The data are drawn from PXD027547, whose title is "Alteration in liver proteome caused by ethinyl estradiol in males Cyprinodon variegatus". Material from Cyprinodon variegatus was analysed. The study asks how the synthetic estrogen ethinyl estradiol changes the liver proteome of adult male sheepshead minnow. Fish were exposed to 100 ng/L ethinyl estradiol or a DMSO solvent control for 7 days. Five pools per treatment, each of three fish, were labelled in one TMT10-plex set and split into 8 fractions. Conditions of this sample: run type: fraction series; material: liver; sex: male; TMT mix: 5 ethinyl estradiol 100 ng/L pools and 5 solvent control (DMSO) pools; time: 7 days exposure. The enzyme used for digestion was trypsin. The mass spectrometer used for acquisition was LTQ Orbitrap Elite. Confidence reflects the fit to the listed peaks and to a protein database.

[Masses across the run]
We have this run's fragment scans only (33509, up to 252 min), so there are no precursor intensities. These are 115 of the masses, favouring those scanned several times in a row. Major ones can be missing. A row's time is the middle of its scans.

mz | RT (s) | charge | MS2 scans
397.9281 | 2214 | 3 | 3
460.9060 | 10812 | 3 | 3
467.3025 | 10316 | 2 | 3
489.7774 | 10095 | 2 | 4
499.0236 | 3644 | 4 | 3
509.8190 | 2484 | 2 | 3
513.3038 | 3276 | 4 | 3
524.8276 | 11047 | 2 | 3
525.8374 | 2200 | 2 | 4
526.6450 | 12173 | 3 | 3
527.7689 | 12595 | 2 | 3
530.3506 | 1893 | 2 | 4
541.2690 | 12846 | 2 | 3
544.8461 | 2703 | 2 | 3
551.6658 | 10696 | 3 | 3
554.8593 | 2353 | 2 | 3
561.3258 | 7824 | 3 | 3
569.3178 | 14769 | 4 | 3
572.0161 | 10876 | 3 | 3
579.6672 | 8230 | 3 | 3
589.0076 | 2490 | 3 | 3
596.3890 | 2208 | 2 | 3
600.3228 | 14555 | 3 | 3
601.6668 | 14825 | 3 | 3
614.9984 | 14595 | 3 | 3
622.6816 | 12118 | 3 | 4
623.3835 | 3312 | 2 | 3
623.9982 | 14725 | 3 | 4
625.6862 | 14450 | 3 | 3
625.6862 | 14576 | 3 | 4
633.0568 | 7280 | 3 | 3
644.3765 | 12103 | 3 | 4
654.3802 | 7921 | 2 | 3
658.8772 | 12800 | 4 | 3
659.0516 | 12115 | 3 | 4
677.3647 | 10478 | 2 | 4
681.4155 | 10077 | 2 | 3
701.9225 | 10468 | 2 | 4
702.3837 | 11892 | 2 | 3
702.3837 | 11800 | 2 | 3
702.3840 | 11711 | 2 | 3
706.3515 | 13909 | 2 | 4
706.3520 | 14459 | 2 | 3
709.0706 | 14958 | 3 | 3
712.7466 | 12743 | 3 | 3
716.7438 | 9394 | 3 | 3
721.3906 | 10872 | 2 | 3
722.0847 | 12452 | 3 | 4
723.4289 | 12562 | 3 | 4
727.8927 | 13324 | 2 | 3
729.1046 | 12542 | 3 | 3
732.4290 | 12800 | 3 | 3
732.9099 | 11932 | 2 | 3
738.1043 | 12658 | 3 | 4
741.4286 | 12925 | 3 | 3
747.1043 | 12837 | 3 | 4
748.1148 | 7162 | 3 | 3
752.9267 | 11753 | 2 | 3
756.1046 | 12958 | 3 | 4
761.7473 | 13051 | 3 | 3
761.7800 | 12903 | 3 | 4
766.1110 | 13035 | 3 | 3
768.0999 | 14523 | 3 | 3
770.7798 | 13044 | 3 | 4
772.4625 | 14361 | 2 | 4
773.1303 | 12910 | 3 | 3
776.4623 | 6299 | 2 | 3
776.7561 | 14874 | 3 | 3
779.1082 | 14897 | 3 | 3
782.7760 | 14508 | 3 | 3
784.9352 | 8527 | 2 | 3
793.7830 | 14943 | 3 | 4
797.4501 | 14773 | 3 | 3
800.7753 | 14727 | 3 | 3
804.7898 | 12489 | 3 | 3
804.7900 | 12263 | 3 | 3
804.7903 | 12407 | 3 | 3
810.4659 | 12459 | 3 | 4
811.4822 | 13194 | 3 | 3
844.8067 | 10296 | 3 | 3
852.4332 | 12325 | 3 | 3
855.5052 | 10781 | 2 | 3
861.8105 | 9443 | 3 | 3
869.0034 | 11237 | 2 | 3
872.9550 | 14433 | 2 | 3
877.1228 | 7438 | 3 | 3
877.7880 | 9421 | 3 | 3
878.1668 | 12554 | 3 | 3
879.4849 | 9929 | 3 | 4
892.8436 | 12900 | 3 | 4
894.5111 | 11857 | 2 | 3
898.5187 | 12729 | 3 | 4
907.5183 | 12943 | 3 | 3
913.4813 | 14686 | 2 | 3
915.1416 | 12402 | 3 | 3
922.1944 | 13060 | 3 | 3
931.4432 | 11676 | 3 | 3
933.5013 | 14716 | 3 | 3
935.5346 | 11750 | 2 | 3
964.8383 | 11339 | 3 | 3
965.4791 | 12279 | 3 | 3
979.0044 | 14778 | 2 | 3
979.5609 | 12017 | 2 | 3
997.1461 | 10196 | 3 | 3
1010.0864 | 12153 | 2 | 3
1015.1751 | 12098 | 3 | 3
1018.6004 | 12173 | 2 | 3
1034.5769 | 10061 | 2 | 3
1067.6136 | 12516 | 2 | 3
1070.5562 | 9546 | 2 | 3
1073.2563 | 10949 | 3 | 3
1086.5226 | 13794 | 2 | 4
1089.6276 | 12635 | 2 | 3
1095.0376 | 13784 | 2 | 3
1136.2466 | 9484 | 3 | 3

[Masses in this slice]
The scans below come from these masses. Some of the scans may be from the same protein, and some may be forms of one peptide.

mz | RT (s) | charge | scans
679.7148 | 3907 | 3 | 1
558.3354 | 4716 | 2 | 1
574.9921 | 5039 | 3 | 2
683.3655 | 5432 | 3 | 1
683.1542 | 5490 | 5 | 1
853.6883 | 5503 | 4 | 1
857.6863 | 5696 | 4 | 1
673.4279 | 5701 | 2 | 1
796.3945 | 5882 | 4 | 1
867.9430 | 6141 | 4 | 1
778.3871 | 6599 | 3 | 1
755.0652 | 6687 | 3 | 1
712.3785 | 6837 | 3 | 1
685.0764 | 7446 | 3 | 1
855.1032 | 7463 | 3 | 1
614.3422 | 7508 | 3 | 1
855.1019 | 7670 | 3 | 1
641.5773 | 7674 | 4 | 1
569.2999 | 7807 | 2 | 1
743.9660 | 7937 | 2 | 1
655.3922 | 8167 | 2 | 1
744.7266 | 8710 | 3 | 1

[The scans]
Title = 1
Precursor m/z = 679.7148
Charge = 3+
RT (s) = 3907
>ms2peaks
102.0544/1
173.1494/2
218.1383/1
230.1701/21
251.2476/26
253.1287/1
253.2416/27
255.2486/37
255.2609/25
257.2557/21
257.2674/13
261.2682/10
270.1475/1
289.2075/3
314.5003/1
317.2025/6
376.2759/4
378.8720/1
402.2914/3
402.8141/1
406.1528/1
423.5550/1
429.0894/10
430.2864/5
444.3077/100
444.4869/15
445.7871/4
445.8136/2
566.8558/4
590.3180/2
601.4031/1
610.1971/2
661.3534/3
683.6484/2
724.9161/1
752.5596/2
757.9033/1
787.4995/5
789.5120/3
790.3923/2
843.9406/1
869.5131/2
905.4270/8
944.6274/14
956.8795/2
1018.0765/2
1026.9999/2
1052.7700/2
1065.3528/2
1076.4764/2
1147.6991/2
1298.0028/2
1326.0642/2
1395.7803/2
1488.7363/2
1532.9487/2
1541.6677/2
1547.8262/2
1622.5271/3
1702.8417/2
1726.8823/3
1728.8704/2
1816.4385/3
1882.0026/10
Proposed peptides:
1) (+229.16)-SIC(+57.02)AEDSTPNK(+229.16)K(+229.16) (prob. 0.90)
Source protein: Sorting nexin (A0A3Q2CCK5)
What each peak is: imm(E) 102.0544; cleaved tag 230.1701; a1 289.2075; b1 317.2025; y1 376.2759; a2 402.2914; b2 430.2864; y6^2+ 566.8558; b3 590.3180; b4 661.3534; b5 790.3923; b6 905.4270; y4 944.6274

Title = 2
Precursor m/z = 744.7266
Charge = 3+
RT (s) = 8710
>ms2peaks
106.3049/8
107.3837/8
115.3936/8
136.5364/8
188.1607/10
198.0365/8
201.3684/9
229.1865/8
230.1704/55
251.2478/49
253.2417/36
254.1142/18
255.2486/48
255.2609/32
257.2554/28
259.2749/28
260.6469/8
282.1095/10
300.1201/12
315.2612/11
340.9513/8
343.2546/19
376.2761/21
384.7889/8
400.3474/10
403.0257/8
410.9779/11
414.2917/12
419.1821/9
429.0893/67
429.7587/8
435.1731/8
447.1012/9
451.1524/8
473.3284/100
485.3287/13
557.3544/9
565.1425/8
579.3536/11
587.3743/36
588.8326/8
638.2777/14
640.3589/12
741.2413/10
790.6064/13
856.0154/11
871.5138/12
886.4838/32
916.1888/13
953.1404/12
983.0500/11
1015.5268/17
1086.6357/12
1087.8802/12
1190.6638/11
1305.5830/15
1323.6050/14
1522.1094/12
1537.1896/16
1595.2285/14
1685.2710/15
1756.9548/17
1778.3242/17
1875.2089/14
Proposed peptides:
1) (+229.16)-LPFPSDEPSSLMNDPK(+229.16) (prob. 0.85)
Source protein: Glutathione peroxidase (A0A3Q2C6F1)
What each peak is: cleaved tag 230.1704; internal PSD-H2O 282.1095; internal PSD 300.1201; a1 315.2612; b1 343.2546; y1 376.2761; y2 473.3284; b3 587.3743; b6 886.4838; b7 1015.5268

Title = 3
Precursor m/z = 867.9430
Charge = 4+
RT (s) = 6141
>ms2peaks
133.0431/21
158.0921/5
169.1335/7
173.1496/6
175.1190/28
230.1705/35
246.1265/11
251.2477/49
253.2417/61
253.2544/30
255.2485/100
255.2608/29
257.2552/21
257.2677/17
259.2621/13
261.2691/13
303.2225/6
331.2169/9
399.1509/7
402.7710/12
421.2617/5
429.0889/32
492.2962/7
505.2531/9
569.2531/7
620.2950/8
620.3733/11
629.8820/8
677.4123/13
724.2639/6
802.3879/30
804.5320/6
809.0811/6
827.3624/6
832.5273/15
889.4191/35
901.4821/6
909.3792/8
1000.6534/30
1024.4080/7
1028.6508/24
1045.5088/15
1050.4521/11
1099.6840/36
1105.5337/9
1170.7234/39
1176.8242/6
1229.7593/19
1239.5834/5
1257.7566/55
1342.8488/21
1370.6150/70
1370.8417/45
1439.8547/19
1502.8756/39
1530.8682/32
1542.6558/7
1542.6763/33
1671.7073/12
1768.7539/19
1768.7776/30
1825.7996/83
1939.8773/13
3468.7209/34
Proposed peptides:
1) (+229.16)-TSGK(+229.16)PVAASLC(+57.02)IGPEGDMH(+57.02)GVSPAEC(+57.02)AVR (prob. 0.75)
Source protein: Betaine--homocysteine S-methyltransferase 1-like (A0A3Q2CUE2), if the peptide is right
What each peak is: imm(C(cam)) 133.0431; y1-NH3 158.0921; y1 175.1190; cleaved tag 230.1705; a1 303.2225; b1 331.2169; internal PEGD 399.1509; y4 505.2531; y11^2+ 620.2950; b9-H2O^2+ 620.3733; b10-NH3^2+ 677.4123; y7 802.3879; a4 804.5320; y15-H2O^2+ 827.3624; b4 832.5273; y8 889.4191; a6 1000.6534; b6 1028.6508; y10 1045.5088; b7 1099.6840; b8 1170.7234; a9 1229.7593; y11 1239.5834; b9 1257.7566; a10 1342.8488; y12 1370.6150; b10 1370.8417; a11 1502.8756; b11 1530.8682; y14 1542.6763; y15 1671.7073; y16 1768.7776; y17 1825.7996; precursor 3468.7209

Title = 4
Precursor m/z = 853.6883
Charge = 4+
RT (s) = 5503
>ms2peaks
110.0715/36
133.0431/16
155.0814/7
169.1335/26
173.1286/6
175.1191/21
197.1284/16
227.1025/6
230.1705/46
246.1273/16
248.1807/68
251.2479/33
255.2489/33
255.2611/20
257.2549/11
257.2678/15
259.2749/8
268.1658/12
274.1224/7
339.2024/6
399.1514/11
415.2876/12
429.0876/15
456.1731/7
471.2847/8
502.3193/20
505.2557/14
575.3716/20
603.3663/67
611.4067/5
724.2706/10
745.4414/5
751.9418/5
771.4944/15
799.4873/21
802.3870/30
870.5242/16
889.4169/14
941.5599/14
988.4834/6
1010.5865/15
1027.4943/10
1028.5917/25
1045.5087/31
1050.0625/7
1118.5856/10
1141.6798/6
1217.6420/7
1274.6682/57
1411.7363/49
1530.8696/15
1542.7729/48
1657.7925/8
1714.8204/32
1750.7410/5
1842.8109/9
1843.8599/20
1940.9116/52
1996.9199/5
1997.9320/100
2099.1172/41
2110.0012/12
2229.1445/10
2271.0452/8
Proposed peptides:
1) (+229.16)-TSGK(+229.16)PVAASLC(+57.02)IGPEGDMHGVSPAEC(+57.02)AVR (prob. 0.90)
Source protein: Betaine--homocysteine S-methyltransferase 1-like (A0A3Q2CUE2)
What each peak is: imm(H) 110.0715; imm(C(cam)) 133.0431; y1 175.1191; cleaved tag 230.1705; y4 505.2557; y7 802.3870; y8 889.4169; y9 988.4834; y10-H2O 1027.4943; y10 1045.5087; b17^2+ 1050.0625; b11 1530.8696; b17 2099.1172

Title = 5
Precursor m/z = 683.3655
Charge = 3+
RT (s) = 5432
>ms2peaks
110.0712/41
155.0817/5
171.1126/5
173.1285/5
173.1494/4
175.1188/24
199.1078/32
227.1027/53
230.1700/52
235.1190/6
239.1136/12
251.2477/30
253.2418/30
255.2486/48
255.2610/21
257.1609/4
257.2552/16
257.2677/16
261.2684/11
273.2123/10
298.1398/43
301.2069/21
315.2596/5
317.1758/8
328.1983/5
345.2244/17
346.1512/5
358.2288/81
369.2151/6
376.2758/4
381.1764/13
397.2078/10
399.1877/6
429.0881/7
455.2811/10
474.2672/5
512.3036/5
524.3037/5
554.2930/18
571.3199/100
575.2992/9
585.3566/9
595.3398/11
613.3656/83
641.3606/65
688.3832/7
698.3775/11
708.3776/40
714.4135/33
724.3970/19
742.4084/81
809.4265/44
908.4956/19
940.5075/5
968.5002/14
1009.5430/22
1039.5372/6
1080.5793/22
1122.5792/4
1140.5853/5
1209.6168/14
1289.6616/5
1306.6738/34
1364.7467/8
Proposed peptides:
1) (+229.16)-AGPWTPEATVTHPEAVR (prob. 0.99)
Source protein: Betaine--homocysteine S-methyltransferase 1-like (A0A3Q2CUE2)
What each peak is: imm(H) 110.0712; internal GP 155.0817; internal AV 171.1126; y1 175.1188; internal TP 199.1078; internal PE 227.1027; cleaved tag 230.1700; internal HP 235.1190; internal TH 239.1136; y2-NH3 257.1609; a1 273.2123; internal PEA 298.1398; b1 301.2069; y3-NH3 328.1983; y3 345.2244; b2 358.2288; internal PEAV 397.2078; internal TPEA 399.1877; b3 455.2811; y4 474.2672; y5-NH3 554.2930; y5 571.3199; a4 613.3656; b4 641.3606; y6 708.3776; a5 714.4135; b5-H2O 724.3970; b5 742.4084; y7 809.4265; y8 908.4956; a7 940.5075; b7 968.5002; y9 1009.5430; b8 1039.5372; y10 1080.5793; b9-H2O 1122.5792; b9 1140.5853; y11 1209.6168; y12 1306.6738

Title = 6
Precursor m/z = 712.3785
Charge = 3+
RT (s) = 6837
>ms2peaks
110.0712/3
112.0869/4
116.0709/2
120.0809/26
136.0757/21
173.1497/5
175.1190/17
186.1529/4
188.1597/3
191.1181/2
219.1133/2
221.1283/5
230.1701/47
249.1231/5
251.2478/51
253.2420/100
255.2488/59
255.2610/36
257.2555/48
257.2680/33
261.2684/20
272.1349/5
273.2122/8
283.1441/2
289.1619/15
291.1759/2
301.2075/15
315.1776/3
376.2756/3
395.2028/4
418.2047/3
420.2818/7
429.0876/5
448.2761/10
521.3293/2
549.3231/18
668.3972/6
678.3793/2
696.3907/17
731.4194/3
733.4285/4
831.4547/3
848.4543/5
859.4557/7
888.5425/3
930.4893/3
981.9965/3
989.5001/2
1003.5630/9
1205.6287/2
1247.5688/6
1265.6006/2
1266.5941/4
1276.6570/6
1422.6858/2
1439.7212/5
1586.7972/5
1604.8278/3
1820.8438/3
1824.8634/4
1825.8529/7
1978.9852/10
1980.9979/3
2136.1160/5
Proposed peptides:
1) (+229.16)-AFTFYASDDK(+229.16)LENR (prob. 0.99)
Source protein: Betaine--homocysteine S-methyltransferase 1-like (A0A3Q2CUE2)
What each peak is: imm(R-NH3) 112.0869; imm(F) 120.0809; imm(Y) 136.0757; y1 175.1190; cleaved tag 230.1701; y2-NH3 272.1349; a1 273.2122; y2 289.1619; b1 301.2075; y3 418.2047; a2 420.2818; b2 448.2761; a3 521.3293; b3 549.3231; a4 668.3972; b4-H2O 678.3793; b4 696.3907; a5 831.4547; b5 859.4557; y5 888.5425; b6 930.4893; y6 1003.5630; y8 1205.6287; b9 1247.5688; y9 1276.6570; y10-NH3 1422.6858; y10 1439.7212; y11 1586.7972; b10 1604.8278

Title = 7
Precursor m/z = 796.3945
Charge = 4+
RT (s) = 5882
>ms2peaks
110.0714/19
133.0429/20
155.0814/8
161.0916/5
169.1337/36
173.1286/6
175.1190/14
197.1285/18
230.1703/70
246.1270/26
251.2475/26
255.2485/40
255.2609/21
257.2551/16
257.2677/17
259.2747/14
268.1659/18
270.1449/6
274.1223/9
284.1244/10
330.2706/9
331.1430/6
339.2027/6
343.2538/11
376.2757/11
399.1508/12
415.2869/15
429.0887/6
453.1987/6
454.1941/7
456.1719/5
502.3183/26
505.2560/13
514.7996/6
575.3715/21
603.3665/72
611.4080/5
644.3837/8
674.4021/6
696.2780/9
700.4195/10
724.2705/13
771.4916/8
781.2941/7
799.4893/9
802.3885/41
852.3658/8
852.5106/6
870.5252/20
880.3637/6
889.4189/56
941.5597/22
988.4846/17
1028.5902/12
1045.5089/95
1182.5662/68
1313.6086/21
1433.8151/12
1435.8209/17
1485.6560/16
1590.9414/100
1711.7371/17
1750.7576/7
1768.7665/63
Against scan 4, this peptide measures about 229.18 Da lighter. The peaks in common include that scan's y1, y4, y7, y8, y9 and y10.
Proposed peptides:
1) TSGK(+229.16)PVAASLC(+57.02)IGPEGDMHGVSPAEC(+57.02)AVR (prob. 0.99)
Source protein: Betaine--homocysteine S-methyltransferase 1-like (A0A3Q2CUE2)
What each peak is: imm(H) 110.0714; imm(C(cam)) 133.0429; internal GP 155.0814; a2 161.0916; internal PV-CO 169.1337; y1 175.1190; internal PV 197.1285; cleaved tag 230.1703; internal LC(+57.02)-CO 246.1270; internal PVA 268.1659; internal LC(+57.02) 274.1223; internal GPE 284.1244; internal C(+57.02)IG 331.1430; internal PVAA 339.2027; internal PEGD 399.1508; internal GK(+229.16) 415.2869; internal SGK(+229.16) 502.3183; y4 505.2560; b9^2+ 514.7996; a4 575.3715; b4 603.3665; internal GK(+229.16)PV 611.4080; b5 700.4195; a6 771.4916; b6 799.4893; y7 802.3885; b7-H2O 852.5106; b7 870.5252; y8 889.4189; b8 941.5597; y9 988.4846; b9 1028.5902; y10 1045.5089; y11 1182.5662; y12 1313.6086; y14 1485.6560; y16 1711.7371; y17-H2O 1750.7576; y17 1768.7665

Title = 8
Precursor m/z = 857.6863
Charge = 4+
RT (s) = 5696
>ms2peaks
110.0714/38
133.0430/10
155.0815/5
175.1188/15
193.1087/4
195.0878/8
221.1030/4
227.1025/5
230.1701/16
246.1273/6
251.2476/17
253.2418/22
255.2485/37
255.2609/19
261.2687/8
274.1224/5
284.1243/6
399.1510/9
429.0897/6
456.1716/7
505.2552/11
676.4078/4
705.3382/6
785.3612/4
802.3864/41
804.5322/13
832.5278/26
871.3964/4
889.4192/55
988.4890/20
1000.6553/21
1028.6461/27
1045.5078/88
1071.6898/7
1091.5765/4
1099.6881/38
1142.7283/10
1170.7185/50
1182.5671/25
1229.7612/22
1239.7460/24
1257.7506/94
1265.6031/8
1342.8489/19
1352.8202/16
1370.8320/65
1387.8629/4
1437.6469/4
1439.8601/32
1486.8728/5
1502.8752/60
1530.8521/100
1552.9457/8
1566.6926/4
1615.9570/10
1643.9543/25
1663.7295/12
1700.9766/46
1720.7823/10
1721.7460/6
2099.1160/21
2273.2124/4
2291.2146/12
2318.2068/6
Relative to scan 4, this peptide measures about 15.99 Da heavier. Recurring here: that scan's b17, y1, y4, y7, y8, y9 and y10.
Proposed peptides:
1) (+229.16)-TSGK(+229.16)PVAASLC(+57.02)IGPEGDM(+15.99)HGVSPAEC(+57.02)AVR (prob. 0.99)
Source protein: Betaine--homocysteine S-methyltransferase 1-like (A0A3Q2CUE2)
What each peak is: imm(H) 110.0714; imm(C(cam)) 133.0430; internal GP 155.0815; y1 175.1188; internal HG 195.0878; internal PE 227.1025; cleaved tag 230.1701; internal LC(+57.02)-CO 246.1273; internal LC(+57.02) 274.1224; internal GPE 284.1243; internal PEGD 399.1510; y4 505.2552; y6 705.3382; y7-NH3 785.3612; y7 802.3864; a4 804.5322; b4 832.5278; y8 889.4192; y9 988.4890; a6 1000.6553; b6 1028.6461; y10 1045.5078; a7 1071.6898; b7 1099.6881; a8 1142.7283; b8 1170.7185; y11 1182.5671; a9 1229.7612; b9-H2O 1239.7460; b9 1257.7506; y12-CH4SO 1265.6031; a10 1342.8489; b10-H2O 1352.8202; b10 1370.8320; y14-CH4SO 1437.6469; y15-CH4SO 1566.6926; a12 1615.9570; b12 1643.9543; b13 1700.9766; b17 2099.1160

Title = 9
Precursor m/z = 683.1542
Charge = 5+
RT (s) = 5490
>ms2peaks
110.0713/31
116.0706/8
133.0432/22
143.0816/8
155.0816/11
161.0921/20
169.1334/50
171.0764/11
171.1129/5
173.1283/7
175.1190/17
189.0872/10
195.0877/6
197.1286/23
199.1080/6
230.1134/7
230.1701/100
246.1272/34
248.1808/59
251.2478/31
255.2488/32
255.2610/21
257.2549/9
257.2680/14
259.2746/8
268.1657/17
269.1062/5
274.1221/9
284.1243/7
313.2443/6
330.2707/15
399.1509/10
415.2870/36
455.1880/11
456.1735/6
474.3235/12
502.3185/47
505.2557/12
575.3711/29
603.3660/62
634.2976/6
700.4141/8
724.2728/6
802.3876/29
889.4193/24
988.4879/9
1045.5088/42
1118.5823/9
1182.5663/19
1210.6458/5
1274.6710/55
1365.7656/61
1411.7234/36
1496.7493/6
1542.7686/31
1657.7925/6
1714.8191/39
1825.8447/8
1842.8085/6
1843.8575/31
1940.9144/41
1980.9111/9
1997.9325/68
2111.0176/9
Same neutral mass as scan 4, in a different charge state and at about the same time. Recurring here: that scan's y1, y4, y7, y8, y9 and y10.
Proposed peptides:
1) (+229.16)-TSGK(+229.16)PVAASLC(+57.02)IGPEGDMHGVSPAEC(+57.02)AVR (prob. 0.90)
Source protein: Betaine--homocysteine S-methyltransferase 1-like (A0A3Q2CUE2)
What each peak is: imm(H) 110.0713; imm(C(cam)) 133.0432; y1 175.1190; cleaved tag 230.1701; y4 505.2557; y5 634.2976; y7 802.3876; y8 889.4193; y9 988.4879; y10 1045.5088; y11 1182.5663

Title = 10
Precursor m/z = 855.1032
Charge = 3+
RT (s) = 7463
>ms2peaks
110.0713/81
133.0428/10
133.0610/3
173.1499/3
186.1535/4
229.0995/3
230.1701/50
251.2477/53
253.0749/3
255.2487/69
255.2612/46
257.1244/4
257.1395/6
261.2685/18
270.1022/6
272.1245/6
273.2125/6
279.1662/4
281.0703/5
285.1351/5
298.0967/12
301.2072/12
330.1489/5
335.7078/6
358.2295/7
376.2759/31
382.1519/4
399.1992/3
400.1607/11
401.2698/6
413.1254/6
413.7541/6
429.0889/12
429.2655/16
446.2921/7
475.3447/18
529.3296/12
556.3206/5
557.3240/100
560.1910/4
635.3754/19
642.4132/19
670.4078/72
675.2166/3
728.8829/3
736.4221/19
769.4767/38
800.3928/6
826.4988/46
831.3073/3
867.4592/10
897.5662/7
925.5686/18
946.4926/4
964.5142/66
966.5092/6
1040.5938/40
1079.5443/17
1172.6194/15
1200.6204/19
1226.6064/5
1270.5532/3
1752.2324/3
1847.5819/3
Proposed peptides:
1) (+229.16)-AGAQIVGVN(+0.98)C(+57.02)HFDPMTC(+57.02)VK(+229.16) (prob. 0.99)
Source protein: Betaine--homocysteine S-methyltransferase 1-like (A0A3Q2CUE2)
What each peak is: imm(H) 110.0713; imm(C(cam)) 133.0428; internal PM 229.0995; cleaved tag 230.1701; internal GAQ 257.1244; internal HF-CO 257.1395; internal C(+57.02)H-CO 270.1022; internal GVN(+0.98) 272.1245; a1 273.2125; internal HF 285.1351; internal C(+57.02)H 298.0967; b1 301.2072; internal PMT 330.1489; b2 358.2295; y1 376.2759; internal HFD 400.1607; a3 401.2698; internal N(+0.98)C(+57.02)H 413.1254; b3 429.2655; y2 475.3447; a4 529.3296; b4 557.3240; internal N(+0.98)C(+57.02)HF 560.1910; y3 635.3754; a5 642.4132; b5 670.4078; y4 736.4221; b6 769.4767; b13^2+ 800.3928; b7 826.4988; y5 867.4592; a8 897.5662; b8 925.5686; y6 964.5142; b9 1040.5938; y7 1079.5443; b10 1200.6204; y8 1226.6064

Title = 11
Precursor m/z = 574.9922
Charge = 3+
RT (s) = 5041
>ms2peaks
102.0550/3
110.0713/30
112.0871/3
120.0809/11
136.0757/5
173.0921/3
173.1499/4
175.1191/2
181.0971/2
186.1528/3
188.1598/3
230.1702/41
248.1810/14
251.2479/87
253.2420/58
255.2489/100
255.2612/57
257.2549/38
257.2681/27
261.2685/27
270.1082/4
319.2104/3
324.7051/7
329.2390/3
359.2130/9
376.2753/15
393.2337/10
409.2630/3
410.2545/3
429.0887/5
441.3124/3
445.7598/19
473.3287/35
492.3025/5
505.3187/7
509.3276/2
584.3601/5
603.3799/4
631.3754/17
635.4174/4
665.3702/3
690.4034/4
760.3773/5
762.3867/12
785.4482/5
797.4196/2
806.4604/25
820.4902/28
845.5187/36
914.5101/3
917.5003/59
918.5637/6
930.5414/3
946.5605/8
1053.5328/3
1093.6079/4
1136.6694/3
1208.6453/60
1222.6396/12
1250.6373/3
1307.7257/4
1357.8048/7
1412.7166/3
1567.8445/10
Proposed peptides:
1) (+229.16)-YVRPGN(+0.98)GFEPK(+229.16) (prob. 0.98)
Source protein: Glutathione peroxidase (A0A3Q2C6F1)
What each peak is: imm(E) 102.0550; imm(R-NH3) 112.0871; imm(F) 120.0809; imm(Y) 136.0757; cleaved tag 230.1702; internal PGN(+0.98) 270.1082; b3^2+ 324.7051; y1 376.2753; b1 393.2337; internal VRPG 410.2545; y2 473.3287; b2 492.3025; y3-H2O 584.3601; b3-NH3 631.3754; b5-NH3 785.4482; y5 806.4604; b6 917.5003; a9 1222.6396; b9 1250.6373

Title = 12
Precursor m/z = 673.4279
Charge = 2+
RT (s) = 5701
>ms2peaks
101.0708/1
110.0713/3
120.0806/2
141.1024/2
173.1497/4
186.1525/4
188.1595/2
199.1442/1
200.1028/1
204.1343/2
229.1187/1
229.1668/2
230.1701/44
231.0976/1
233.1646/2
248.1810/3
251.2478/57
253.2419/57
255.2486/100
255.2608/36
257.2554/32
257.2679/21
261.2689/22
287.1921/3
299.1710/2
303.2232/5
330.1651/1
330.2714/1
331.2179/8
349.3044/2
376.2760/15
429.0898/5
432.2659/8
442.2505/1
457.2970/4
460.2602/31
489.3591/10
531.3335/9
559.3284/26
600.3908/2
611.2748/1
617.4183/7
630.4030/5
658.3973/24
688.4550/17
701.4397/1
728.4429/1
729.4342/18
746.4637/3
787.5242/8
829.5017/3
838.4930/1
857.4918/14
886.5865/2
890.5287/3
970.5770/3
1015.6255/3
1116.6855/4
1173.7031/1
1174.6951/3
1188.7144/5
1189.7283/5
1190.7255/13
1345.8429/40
Proposed peptides:
1) (+229.16)-TEVVAQLK(+229.16) (prob. 0.99)
Source protein: Eukaryotic translation initiation factor 3 subunit E (EIF3E, A0A3Q2E2Y7)
What each peak is: imm(Q) 101.0708; cleaved tag 230.1701; internal VAQ 299.1710; a1 303.2232; b1 331.2179; y1 376.2760; a2 432.2659; b2-H2O 442.2505; b2 460.2602; y2 489.3591; a3 531.3335; b3 559.3284; y3-NH3 600.3908; y3 617.4183; a4 630.4030; b4 658.3973; y4 688.4550; a5 701.4397; b5 729.4342; y5 787.5242; a6 829.5017; b6 857.4918; y6 886.5865; b7 970.5770; y7 1015.6255; precursor 1345.8429

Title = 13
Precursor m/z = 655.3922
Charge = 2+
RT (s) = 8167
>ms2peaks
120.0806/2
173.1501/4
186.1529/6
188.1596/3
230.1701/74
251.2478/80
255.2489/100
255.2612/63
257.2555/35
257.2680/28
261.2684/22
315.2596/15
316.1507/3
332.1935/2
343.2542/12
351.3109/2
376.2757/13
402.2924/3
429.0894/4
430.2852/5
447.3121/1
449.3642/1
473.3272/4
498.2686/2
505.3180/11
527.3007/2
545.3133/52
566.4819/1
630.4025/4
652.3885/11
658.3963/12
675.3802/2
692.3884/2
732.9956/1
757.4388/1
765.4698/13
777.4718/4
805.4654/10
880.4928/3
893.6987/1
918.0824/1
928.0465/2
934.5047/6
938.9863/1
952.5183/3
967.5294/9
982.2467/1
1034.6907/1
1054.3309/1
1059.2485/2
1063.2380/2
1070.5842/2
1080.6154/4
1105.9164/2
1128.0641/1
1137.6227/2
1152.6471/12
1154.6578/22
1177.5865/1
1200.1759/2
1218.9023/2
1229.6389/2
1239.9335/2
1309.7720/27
Proposed peptides:
1) (+229.16)-LSDLFEK(+229.16) (prob. 0.99)
Source protein: Sorting nexin (A0A3Q2CCK5)
What each peak is: imm(F) 120.0806; cleaved tag 230.1701; a1 315.2596; internal SDL 316.1507; b1 343.2542; y1 376.2757; a2 402.2924; b2 430.2852; y2 505.3180; b3-H2O 527.3007; b3 545.3133; a4 630.4025; y3 652.3885; b4 658.3963; y4 765.4698; a5 777.4718; b5 805.4654; y5 880.4928; b6 934.5047; y6 967.5294; precursor 1309.7720

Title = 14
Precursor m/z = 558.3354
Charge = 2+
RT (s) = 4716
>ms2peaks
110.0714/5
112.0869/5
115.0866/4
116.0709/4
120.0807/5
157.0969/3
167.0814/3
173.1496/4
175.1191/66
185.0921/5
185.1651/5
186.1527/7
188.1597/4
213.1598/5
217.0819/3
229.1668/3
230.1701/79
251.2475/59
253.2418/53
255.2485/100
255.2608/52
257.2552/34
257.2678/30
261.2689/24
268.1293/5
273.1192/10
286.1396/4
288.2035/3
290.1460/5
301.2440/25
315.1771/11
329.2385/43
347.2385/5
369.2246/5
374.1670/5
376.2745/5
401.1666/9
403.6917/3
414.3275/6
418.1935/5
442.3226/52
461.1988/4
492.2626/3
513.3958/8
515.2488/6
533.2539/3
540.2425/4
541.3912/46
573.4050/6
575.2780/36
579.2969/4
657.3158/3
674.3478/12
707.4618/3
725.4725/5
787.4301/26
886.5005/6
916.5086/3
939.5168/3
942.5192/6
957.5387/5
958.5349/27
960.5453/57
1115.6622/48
Proposed peptides:
1) (+229.16)-VLVPSTDR (prob. 0.99)
Source protein: Eukaryotic translation initiation factor 3 subunit E (EIF3E, A0A3Q2E2Y7)
What each peak is: imm(R-NH3) 112.0869; y1 175.1191; cleaved tag 230.1701; internal PST-H2O 268.1293; y2-NH3 273.1192; internal PST 286.1396; y2 290.1460; a1 301.2440; b1 329.2385; y3-NH3 374.1670; internal PSTD 401.1666; a2 414.3275; b2 442.3226; y4-NH3 461.1988; a3 513.3958; b3 541.3912; y5 575.2780; y6-NH3 657.3158; y6 674.3478; b5-H2O 707.4618; b5 725.4725; y7 787.4301; precursor 1115.6622

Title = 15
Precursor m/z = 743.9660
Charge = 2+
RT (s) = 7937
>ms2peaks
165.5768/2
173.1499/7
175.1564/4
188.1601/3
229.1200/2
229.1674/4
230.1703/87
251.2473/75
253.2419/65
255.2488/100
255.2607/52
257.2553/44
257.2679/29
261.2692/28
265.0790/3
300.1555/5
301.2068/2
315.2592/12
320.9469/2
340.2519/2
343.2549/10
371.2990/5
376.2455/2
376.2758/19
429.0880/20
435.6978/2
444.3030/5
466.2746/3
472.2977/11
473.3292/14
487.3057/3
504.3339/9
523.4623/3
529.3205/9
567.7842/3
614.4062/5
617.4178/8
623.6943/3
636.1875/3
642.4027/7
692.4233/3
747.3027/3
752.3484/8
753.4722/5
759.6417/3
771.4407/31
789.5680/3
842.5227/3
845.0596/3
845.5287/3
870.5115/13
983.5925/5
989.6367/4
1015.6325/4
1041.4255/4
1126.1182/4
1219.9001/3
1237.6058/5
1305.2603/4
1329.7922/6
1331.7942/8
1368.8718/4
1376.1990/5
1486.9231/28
Proposed peptides:
1) (+229.16)-IEGLEVLQK(+229.16) (prob. 0.99)
Source protein: Protein phosphatase 1 regulatory subunit 7 (A0A3Q2CEA5)
What each peak is: cleaved tag 230.1703; a1 315.2592; b1 343.2549; y1 376.2758; a2 444.3030; b2 472.2977; y2-NH3 487.3057; y2 504.3339; b3 529.3205; a4 614.4062; y3 617.4178; b4 642.4027; b5 771.4407; a6 842.5227; y5 845.5287; b6 870.5115; b7 983.5925; y7 1015.6325; precursor 1486.9231

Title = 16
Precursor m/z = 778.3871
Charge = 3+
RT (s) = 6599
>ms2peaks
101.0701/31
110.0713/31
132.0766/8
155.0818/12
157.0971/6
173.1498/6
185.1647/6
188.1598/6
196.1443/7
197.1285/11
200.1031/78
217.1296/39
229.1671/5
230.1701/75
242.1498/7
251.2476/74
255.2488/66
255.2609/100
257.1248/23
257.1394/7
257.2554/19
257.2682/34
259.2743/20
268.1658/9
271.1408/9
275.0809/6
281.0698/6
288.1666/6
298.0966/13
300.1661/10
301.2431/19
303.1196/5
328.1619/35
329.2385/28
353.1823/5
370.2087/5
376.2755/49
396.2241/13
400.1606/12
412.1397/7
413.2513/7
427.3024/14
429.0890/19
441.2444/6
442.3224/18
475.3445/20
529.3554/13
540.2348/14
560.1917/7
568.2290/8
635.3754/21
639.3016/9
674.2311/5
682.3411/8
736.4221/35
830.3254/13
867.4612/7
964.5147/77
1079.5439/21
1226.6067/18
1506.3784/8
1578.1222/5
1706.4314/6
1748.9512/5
Relative to scan 10, this peptide measures about 230.15 Da lighter. Shared peaks include scan 10's y1, y2, y3, y4, y5, y6, y7 and y8.
Proposed peptides:
1) AGAQIVGVNC(+57.02)HFDPMTC(+57.02)VK(+229.16) (prob. 0.99)
Source protein: Betaine--homocysteine S-methyltransferase 1-like (A0A3Q2CUE2)
What each peak is: a2 101.0701; imm(H) 110.0713; b3 200.1031; cleaved tag 230.1701; internal GAQ 257.1248; internal GVN 271.1408; a4 300.1661; b4 328.1619; internal GAQI 370.2087; y1 376.2755; internal HFD 400.1606; internal NC(+57.02)H 412.1397; a5 413.2513; b5 441.2444; y2 475.3445; internal C(+57.02)HFD 560.1917; y3 635.3754; y9^2+ 682.3411; y4 736.4221; y5 867.4612; y6 964.5147; y7 1079.5439; y8 1226.6067

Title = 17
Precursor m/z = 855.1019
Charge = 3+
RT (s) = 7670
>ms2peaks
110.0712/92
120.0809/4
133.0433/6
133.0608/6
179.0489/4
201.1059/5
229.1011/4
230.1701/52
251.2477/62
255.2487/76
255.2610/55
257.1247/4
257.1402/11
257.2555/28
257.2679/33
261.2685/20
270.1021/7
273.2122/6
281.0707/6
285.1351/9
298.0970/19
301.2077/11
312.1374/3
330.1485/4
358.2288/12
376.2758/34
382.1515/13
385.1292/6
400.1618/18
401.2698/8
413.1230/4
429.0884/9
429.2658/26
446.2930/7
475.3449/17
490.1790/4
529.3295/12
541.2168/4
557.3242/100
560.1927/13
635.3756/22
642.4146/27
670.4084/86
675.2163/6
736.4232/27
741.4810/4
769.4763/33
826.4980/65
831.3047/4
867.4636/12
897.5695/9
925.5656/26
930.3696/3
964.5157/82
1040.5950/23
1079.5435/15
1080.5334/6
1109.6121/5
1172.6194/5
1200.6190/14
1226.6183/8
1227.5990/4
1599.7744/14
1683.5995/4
The same precursor as scan 10, but 3 min later. The peaks in common include that scan's y1, y2, y3, y4, y5, y6, y7 and y8.
Proposed peptides:
1) (+229.16)-AGAQIVGVN(+0.98)C(+57.02)HFDPMTC(+57.02)VK(+229.16) (prob. 0.99)
Source protein: Betaine--homocysteine S-methyltransferase 1-like (A0A3Q2CUE2)
What each peak is: imm(H) 110.0712; imm(F) 120.0809; imm(C(cam)) 133.0433; internal PM-CO 201.1059; internal PM 229.1011; cleaved tag 230.1701; internal GAQ 257.1247; internal HF-CO 257.1402; internal C(+57.02)H-CO 270.1021; a1 273.2122; internal HF 285.1351; internal C(+57.02)H 298.0970; b1 301.2077; internal PMT-H2O 312.1374; internal PMT 330.1485; b2 358.2288; y1 376.2758; internal HFD 400.1618; a3 401.2698; internal N(+0.98)C(+57.02)H 413.1230; b3 429.2658; y2 475.3449; internal PMTC(+57.02) 490.1790; a4 529.3295; b4 557.3242; internal N(+0.98)C(+57.02)HF 560.1927; y3 635.3756; a5 642.4146; b5 670.4084; y4 736.4232; a6 741.4810; b6 769.4763; b7 826.4980; y5 867.4636; a8 897.5695; b8 925.5656; y6 964.5157; b9 1040.5950; y7 1079.5435; b10 1200.6190; y8 1226.6183; b13 1599.7744

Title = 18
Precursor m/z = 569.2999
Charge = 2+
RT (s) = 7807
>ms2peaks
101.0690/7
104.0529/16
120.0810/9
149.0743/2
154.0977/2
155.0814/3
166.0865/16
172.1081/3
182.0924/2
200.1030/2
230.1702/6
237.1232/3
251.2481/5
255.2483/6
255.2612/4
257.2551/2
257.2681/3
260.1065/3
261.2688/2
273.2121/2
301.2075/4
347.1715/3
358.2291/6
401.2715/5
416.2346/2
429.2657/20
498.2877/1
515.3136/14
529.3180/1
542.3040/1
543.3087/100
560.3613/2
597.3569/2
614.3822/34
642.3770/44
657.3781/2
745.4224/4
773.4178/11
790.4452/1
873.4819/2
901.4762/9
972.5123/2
Proposed peptides:
1) (+229.16)-AGANVMQAF (prob. 0.99)
Source protein: Betaine--homocysteine S-methyltransferase 1-like (A0A3Q2CUE2)
What each peak is: imm(M) 104.0529; imm(F) 120.0810; y1 166.0865; internal QA-CO 172.1081; internal QA 200.1030; cleaved tag 230.1702; y2 237.1232; internal MQ 260.1065; a1 273.2121; b1 301.2075; y3-H2O 347.1715; b2 358.2291; a3 401.2715; b3 429.2657; a4 515.3136; b4 543.3087; a5 614.3822; b5 642.3770; a6 745.4224; b6 773.4178; a7 873.4819; b7 901.4762; b8 972.5123

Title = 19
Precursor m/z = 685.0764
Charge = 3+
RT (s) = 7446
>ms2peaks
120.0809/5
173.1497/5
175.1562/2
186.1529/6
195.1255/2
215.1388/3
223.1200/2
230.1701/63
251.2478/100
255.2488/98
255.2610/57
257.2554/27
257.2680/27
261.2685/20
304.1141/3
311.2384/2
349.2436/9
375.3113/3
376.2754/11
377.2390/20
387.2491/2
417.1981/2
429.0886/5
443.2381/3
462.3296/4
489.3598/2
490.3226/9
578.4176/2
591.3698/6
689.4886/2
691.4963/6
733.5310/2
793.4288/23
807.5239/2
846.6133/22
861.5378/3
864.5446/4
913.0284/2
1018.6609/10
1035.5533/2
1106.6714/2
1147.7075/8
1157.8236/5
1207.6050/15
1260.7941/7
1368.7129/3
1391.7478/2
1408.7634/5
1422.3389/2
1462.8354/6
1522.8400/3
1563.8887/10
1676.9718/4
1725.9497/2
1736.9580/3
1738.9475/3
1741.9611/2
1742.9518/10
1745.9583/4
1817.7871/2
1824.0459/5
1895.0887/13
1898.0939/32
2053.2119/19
Proposed peptides:
1) (+229.16)-FLTSDIEGDIK(+229.16)K(+229.16) (prob. 0.99)
Source protein: Glutathione peroxidase (A0A3Q2C6F1)
What each peak is: imm(F) 120.0809; cleaved tag 230.1701; internal TSD 304.1141; a1 349.2436; y1 376.2754; b1 377.2390; internal LTSD 417.1981; a2 462.3296; b2 490.3226; b3 591.3698; y2 733.5310; b5 793.4288; y3 846.6133; y5 1018.6609; b7 1035.5533; y6 1147.7075; b9 1207.6050; y7 1260.7941; y9 1462.8354; y10 1563.8887; y11 1676.9718; precursor 2053.2119

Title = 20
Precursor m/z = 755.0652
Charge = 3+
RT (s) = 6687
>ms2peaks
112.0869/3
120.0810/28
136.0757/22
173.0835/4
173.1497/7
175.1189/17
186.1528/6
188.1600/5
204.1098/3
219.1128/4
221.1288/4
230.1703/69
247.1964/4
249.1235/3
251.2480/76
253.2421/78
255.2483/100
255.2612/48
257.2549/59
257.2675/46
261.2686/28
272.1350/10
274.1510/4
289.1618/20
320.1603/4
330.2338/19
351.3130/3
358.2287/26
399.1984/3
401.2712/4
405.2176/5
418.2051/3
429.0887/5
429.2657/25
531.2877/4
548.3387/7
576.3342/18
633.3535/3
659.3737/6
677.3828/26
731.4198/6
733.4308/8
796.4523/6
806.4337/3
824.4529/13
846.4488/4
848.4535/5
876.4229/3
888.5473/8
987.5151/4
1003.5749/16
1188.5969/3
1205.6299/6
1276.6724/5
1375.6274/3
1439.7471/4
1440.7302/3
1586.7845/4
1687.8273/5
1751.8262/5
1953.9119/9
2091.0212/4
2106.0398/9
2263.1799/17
Against scan 6, this peptide measures about 128.06 Da heavier. Shared peaks include that scan's y1, y2, y3, y5, y6, y8, y9 and y10. Moved by the same mass: that scan's b1 to 429.2657 (b2 here), b2 to 576.3342 (b3 here), b3 to 677.3828 (b4 here), b4 to 824.4529 (b5 here), b5 to 987.5151 (b6 here).
Proposed peptides:
1) (+229.16)-QAFTFYASDDK(+229.16)LENR (prob. 0.99)
Source protein: Betaine--homocysteine S-methyltransferase 1-like (A0A3Q2CUE2)
What each peak is: imm(R-NH3) 112.0869; imm(F) 120.0810; imm(Y) 136.0757; y1 175.1189; cleaved tag 230.1703; y2-NH3 272.1350; y2 289.1618; internal AFT 320.1603; a1 330.2338; b1 358.2287; a2 401.2712; y3 418.2051; b2 429.2657; y4 531.2877; a3 548.3387; b3 576.3342; b4-H2O 659.3737; b4 677.3828; a5 796.4523; b5-H2O 806.4337; b5 824.4529; y5 888.5473; b6 987.5151; y6 1003.5749; y8-NH3 1188.5969; y8 1205.6299; y9 1276.6724; b10 1375.6274; y10 1439.7471; precursor 2263.1799

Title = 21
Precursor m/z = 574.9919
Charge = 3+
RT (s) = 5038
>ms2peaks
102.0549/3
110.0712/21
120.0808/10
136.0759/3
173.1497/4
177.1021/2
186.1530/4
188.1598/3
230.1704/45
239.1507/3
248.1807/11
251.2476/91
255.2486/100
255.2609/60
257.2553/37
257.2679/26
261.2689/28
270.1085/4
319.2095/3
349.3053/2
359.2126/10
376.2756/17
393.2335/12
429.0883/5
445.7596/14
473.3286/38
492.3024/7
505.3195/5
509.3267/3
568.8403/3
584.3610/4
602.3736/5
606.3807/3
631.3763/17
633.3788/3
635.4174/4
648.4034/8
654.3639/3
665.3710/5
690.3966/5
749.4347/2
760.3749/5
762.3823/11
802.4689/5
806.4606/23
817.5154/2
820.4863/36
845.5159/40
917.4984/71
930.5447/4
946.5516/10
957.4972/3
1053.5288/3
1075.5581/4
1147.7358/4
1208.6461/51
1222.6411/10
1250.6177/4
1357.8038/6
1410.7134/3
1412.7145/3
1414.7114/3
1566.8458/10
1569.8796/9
Same precursor as scan 11 and at about the same time. The peaks in common include that scan's b1, b2, b6, b9, y1, y2 and y5.
Proposed peptides:
1) (+229.16)-YVRPGN(+0.98)GFEPK(+229.16) (prob. 0.99)
Source protein: Glutathione peroxidase (A0A3Q2C6F1)
What each peak is: imm(E) 102.0549; imm(F) 120.0808; imm(Y) 136.0759; cleaved tag 230.1704; internal PGN(+0.98) 270.1085; y1 376.2756; b1 393.2335; y2 473.3286; b2 492.3024; y3-H2O 584.3610; y3 602.3736; b3-NH3 631.3763; b3 648.4034; y4 749.4347; b5 802.4689; y5 806.4606; b6 917.4984; b7-NH3 957.4972; y8 1075.5581; a9 1222.6411; b9 1250.6177

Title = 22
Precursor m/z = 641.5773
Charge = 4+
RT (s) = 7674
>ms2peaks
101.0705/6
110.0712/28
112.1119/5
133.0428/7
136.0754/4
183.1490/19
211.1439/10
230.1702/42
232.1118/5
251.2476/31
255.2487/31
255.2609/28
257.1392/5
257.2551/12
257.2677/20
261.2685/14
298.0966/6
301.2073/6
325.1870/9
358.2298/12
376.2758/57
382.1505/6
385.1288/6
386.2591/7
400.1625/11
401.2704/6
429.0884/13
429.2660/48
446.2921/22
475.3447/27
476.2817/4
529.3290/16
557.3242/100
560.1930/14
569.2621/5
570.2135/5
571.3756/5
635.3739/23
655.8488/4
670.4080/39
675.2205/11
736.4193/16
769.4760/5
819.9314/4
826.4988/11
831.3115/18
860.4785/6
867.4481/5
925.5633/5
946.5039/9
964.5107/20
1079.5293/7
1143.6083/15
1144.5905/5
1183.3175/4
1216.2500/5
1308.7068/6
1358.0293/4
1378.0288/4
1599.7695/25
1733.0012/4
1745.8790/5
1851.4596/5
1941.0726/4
The same neutral mass as scan 17, in a different charge state and at about the same time. The peaks in common include that scan's b8, b13, y1, y2, y3, y4, y6 and y7.
Proposed peptides:
1) (+229.16)-AGAQIVGVN(+0.98)C(+57.02)HFDPMTC(+57.02)VK(+229.16) (prob. 0.95)
Source protein: Betaine--homocysteine S-methyltransferase 1-like (A0A3Q2CUE2)
What each peak is: imm(Q) 101.0705; imm(H) 110.0712; imm(C(cam)) 133.0428; cleaved tag 230.1702; internal C(+57.02)H 298.0966; b1 301.2073; b2 358.2298; y1 376.2758; internal HFD 400.1625; a3 401.2704; b3 429.2660; y2 475.3447; a4 529.3290; b4 557.3242; internal N(+0.98)C(+57.02)HF 560.1930; y3 635.3739; b5 670.4080; y4 736.4193; b6 769.4760; b7 826.4988; b8 925.5633; y6-H2O 946.5039; y6 964.5107; y7 1079.5293; b13 1599.7695

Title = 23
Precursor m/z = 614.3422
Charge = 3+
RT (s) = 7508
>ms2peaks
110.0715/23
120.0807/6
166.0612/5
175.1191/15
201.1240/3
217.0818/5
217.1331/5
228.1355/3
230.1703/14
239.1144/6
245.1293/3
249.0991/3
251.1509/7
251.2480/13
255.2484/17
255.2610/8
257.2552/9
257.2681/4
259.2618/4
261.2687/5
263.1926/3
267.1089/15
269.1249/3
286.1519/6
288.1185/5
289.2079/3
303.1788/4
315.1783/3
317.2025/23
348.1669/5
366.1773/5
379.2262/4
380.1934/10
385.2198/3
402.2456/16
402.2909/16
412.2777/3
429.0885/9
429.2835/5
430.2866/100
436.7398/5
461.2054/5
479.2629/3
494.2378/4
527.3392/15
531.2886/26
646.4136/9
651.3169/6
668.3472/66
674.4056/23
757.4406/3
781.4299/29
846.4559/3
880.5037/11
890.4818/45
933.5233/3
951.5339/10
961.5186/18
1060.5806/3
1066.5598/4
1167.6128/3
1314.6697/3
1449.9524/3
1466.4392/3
Proposed peptides:
1) (+229.16)-SLPFTDAVIHEVQR (prob. 0.99)
Source protein: Cytochrome P450 2G1-like (A0A3Q2FQG3)
What each peak is: imm(H) 110.0715; imm(F) 120.0807; y1 175.1191; internal TD 217.0818; internal PF-CO 217.1331; internal VQ 228.1355; cleaved tag 230.1703; internal HE-CO 239.1144; internal PF 245.1293; internal HE-H2O 249.0991; internal IH 251.1509; internal HE 267.1089; y2-NH3 286.1519; internal TDA 288.1185; a1 289.2079; y2 303.1788; b1 317.2025; internal HEV-H2O 348.1669; internal HEV 366.1773; internal IHE 380.1934; y3-NH3 385.2198; y3 402.2456; a2 402.2909; b2-H2O 412.2777; b2 430.2866; internal PFTD 461.2054; internal VIHE 479.2629; internal HEVQ 494.2378; b3 527.3392; y4 531.2886; a4 646.4136; y5-NH3 651.3169; y5 668.3472; b4 674.4056; b5-H2O 757.4406; y6 781.4299; y7 880.5037; b6 890.4818; y8-H2O 933.5233; y8 951.5339; b7 961.5186; b8 1060.5806; y9 1066.5598; y10 1167.6128; y11 1314.6697

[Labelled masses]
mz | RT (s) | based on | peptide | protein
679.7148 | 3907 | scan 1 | (+229.16)-SIC(+57.02)AEDSTPNK(+229.16)K(+229.16) | Sorting nexin (A0A3Q2CCK5)
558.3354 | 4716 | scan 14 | (+229.16)-VLVPSTDR | EIF3E
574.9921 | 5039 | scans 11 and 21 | (+229.16)-YVRPGN(+0.98)GFEPK(+229.16) | Glutathione peroxidase (A0A3Q2C6F1)
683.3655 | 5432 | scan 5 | (+229.16)-AGPWTPEATVTHPEAVR | Betaine--homocysteine S-methyltransferase 1-like (A0A3Q2CUE2)
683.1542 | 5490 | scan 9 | (+229.16)-TSGK(+229.16)PVAASLC(+57.02)IGPEGDMHGVSPAEC(+57.02)AVR | Betaine--homocysteine S-methyltransferase 1-like (A0A3Q2CUE2)
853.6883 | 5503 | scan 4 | (+229.16)-TSGK(+229.16)PVAASLC(+57.02)IGPEGDMHGVSPAEC(+57.02)AVR | Betaine--homocysteine S-methyltransferase 1-like (A0A3Q2CUE2)
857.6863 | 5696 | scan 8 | (+229.16)-TSGK(+229.16)PVAASLC(+57.02)IGPEGDM(+15.99)HGVSPAEC(+57.02)AVR | Betaine--homocysteine S-methyltransferase 1-like (A0A3Q2CUE2)
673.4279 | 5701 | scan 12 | (+229.16)-TEVVAQLK(+229.16) | EIF3E
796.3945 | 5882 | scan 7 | TSGK(+229.16)PVAASLC(+57.02)IGPEGDMHGVSPAEC(+57.02)AVR | Betaine--homocysteine S-methyltransferase 1-like (A0A3Q2CUE2)
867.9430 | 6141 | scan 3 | (+229.16)-TSGK(+229.16)PVAASLC(+57.02)IGPEGDMH(+57.02)GVSPAEC(+57.02)AVR (uncertain) | Betaine--homocysteine S-methyltransferase 1-like (A0A3Q2CUE2), if the peptide is right
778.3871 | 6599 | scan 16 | AGAQIVGVNC(+57.02)HFDPMTC(+57.02)VK(+229.16) | Betaine--homocysteine S-methyltransferase 1-like (A0A3Q2CUE2)
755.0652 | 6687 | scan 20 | (+229.16)-QAFTFYASDDK(+229.16)LENR | Betaine--homocysteine S-methyltransferase 1-like (A0A3Q2CUE2)
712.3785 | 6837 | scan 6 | (+229.16)-AFTFYASDDK(+229.16)LENR | Betaine--homocysteine S-methyltransferase 1-like (A0A3Q2CUE2)
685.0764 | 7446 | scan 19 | (+229.16)-FLTSDIEGDIK(+229.16)K(+229.16) | Glutathione peroxidase (A0A3Q2C6F1)
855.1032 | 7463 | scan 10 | (+229.16)-AGAQIVGVN(+0.98)C(+57.02)HFDPMTC(+57.02)VK(+229.16) | Betaine--homocysteine S-methyltransferase 1-like (A0A3Q2CUE2)
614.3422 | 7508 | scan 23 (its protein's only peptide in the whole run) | (+229.16)-SLPFTDAVIHEVQR | Cytochrome P450 2G1-like (A0A3Q2FQG3) (rests on one peptide)
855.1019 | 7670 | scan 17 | (+229.16)-AGAQIVGVN(+0.98)C(+57.02)HFDPMTC(+57.02)VK(+229.16) | Betaine--homocysteine S-methyltransferase 1-like (A0A3Q2CUE2)
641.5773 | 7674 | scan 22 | (+229.16)-AGAQIVGVN(+0.98)C(+57.02)HFDPMTC(+57.02)VK(+229.16) | Betaine--homocysteine S-methyltransferase 1-like (A0A3Q2CUE2)
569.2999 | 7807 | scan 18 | (+229.16)-AGANVMQAF | Betaine--homocysteine S-methyltransferase 1-like (A0A3Q2CUE2)
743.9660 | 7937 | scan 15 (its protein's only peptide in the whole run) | (+229.16)-IEGLEVLQK(+229.16) | Protein phosphatase 1 regulatory subunit 7 (A0A3Q2CEA5) (rests on one peptide)
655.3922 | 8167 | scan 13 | (+229.16)-LSDLFEK(+229.16) | Sorting nexin (A0A3Q2CCK5)
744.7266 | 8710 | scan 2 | (+229.16)-LPFPSDEPSSLMNDPK(+229.16) | Glutathione peroxidase (A0A3Q2C6F1)

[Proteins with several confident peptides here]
- Scans 1 and 13: 2 peptides of Sorting nexin (A0A3Q2CCK5). These scans cover residues 247-258 and 263-269 of its 398 residues.
- Scans 2, 11, 19 and 21: 3 peptides of Glutathione peroxidase (A0A3Q2C6F1). These scans cover residues 82-92, 117-132 and 167-178 of its 180 residues.
- Scans 4, 5, 6, 7, 8, 9, 10, 16, 17, 18, 20 and 22: 6 peptides of Betaine--homocysteine S-methyltransferase 1-like (A0A3Q2CUE2). These scans cover residues 41-57, 66-86, 169-197 and 201-219 of its 401 residues. Scan 3 may belong here too.
- Scans 12 and 14: 2 peptides of Eukaryotic translation initiation factor 3 subunit E (EIF3E, A0A3Q2E2Y7). These scans cover residues 76-83 and 157-164 of its 442 residues.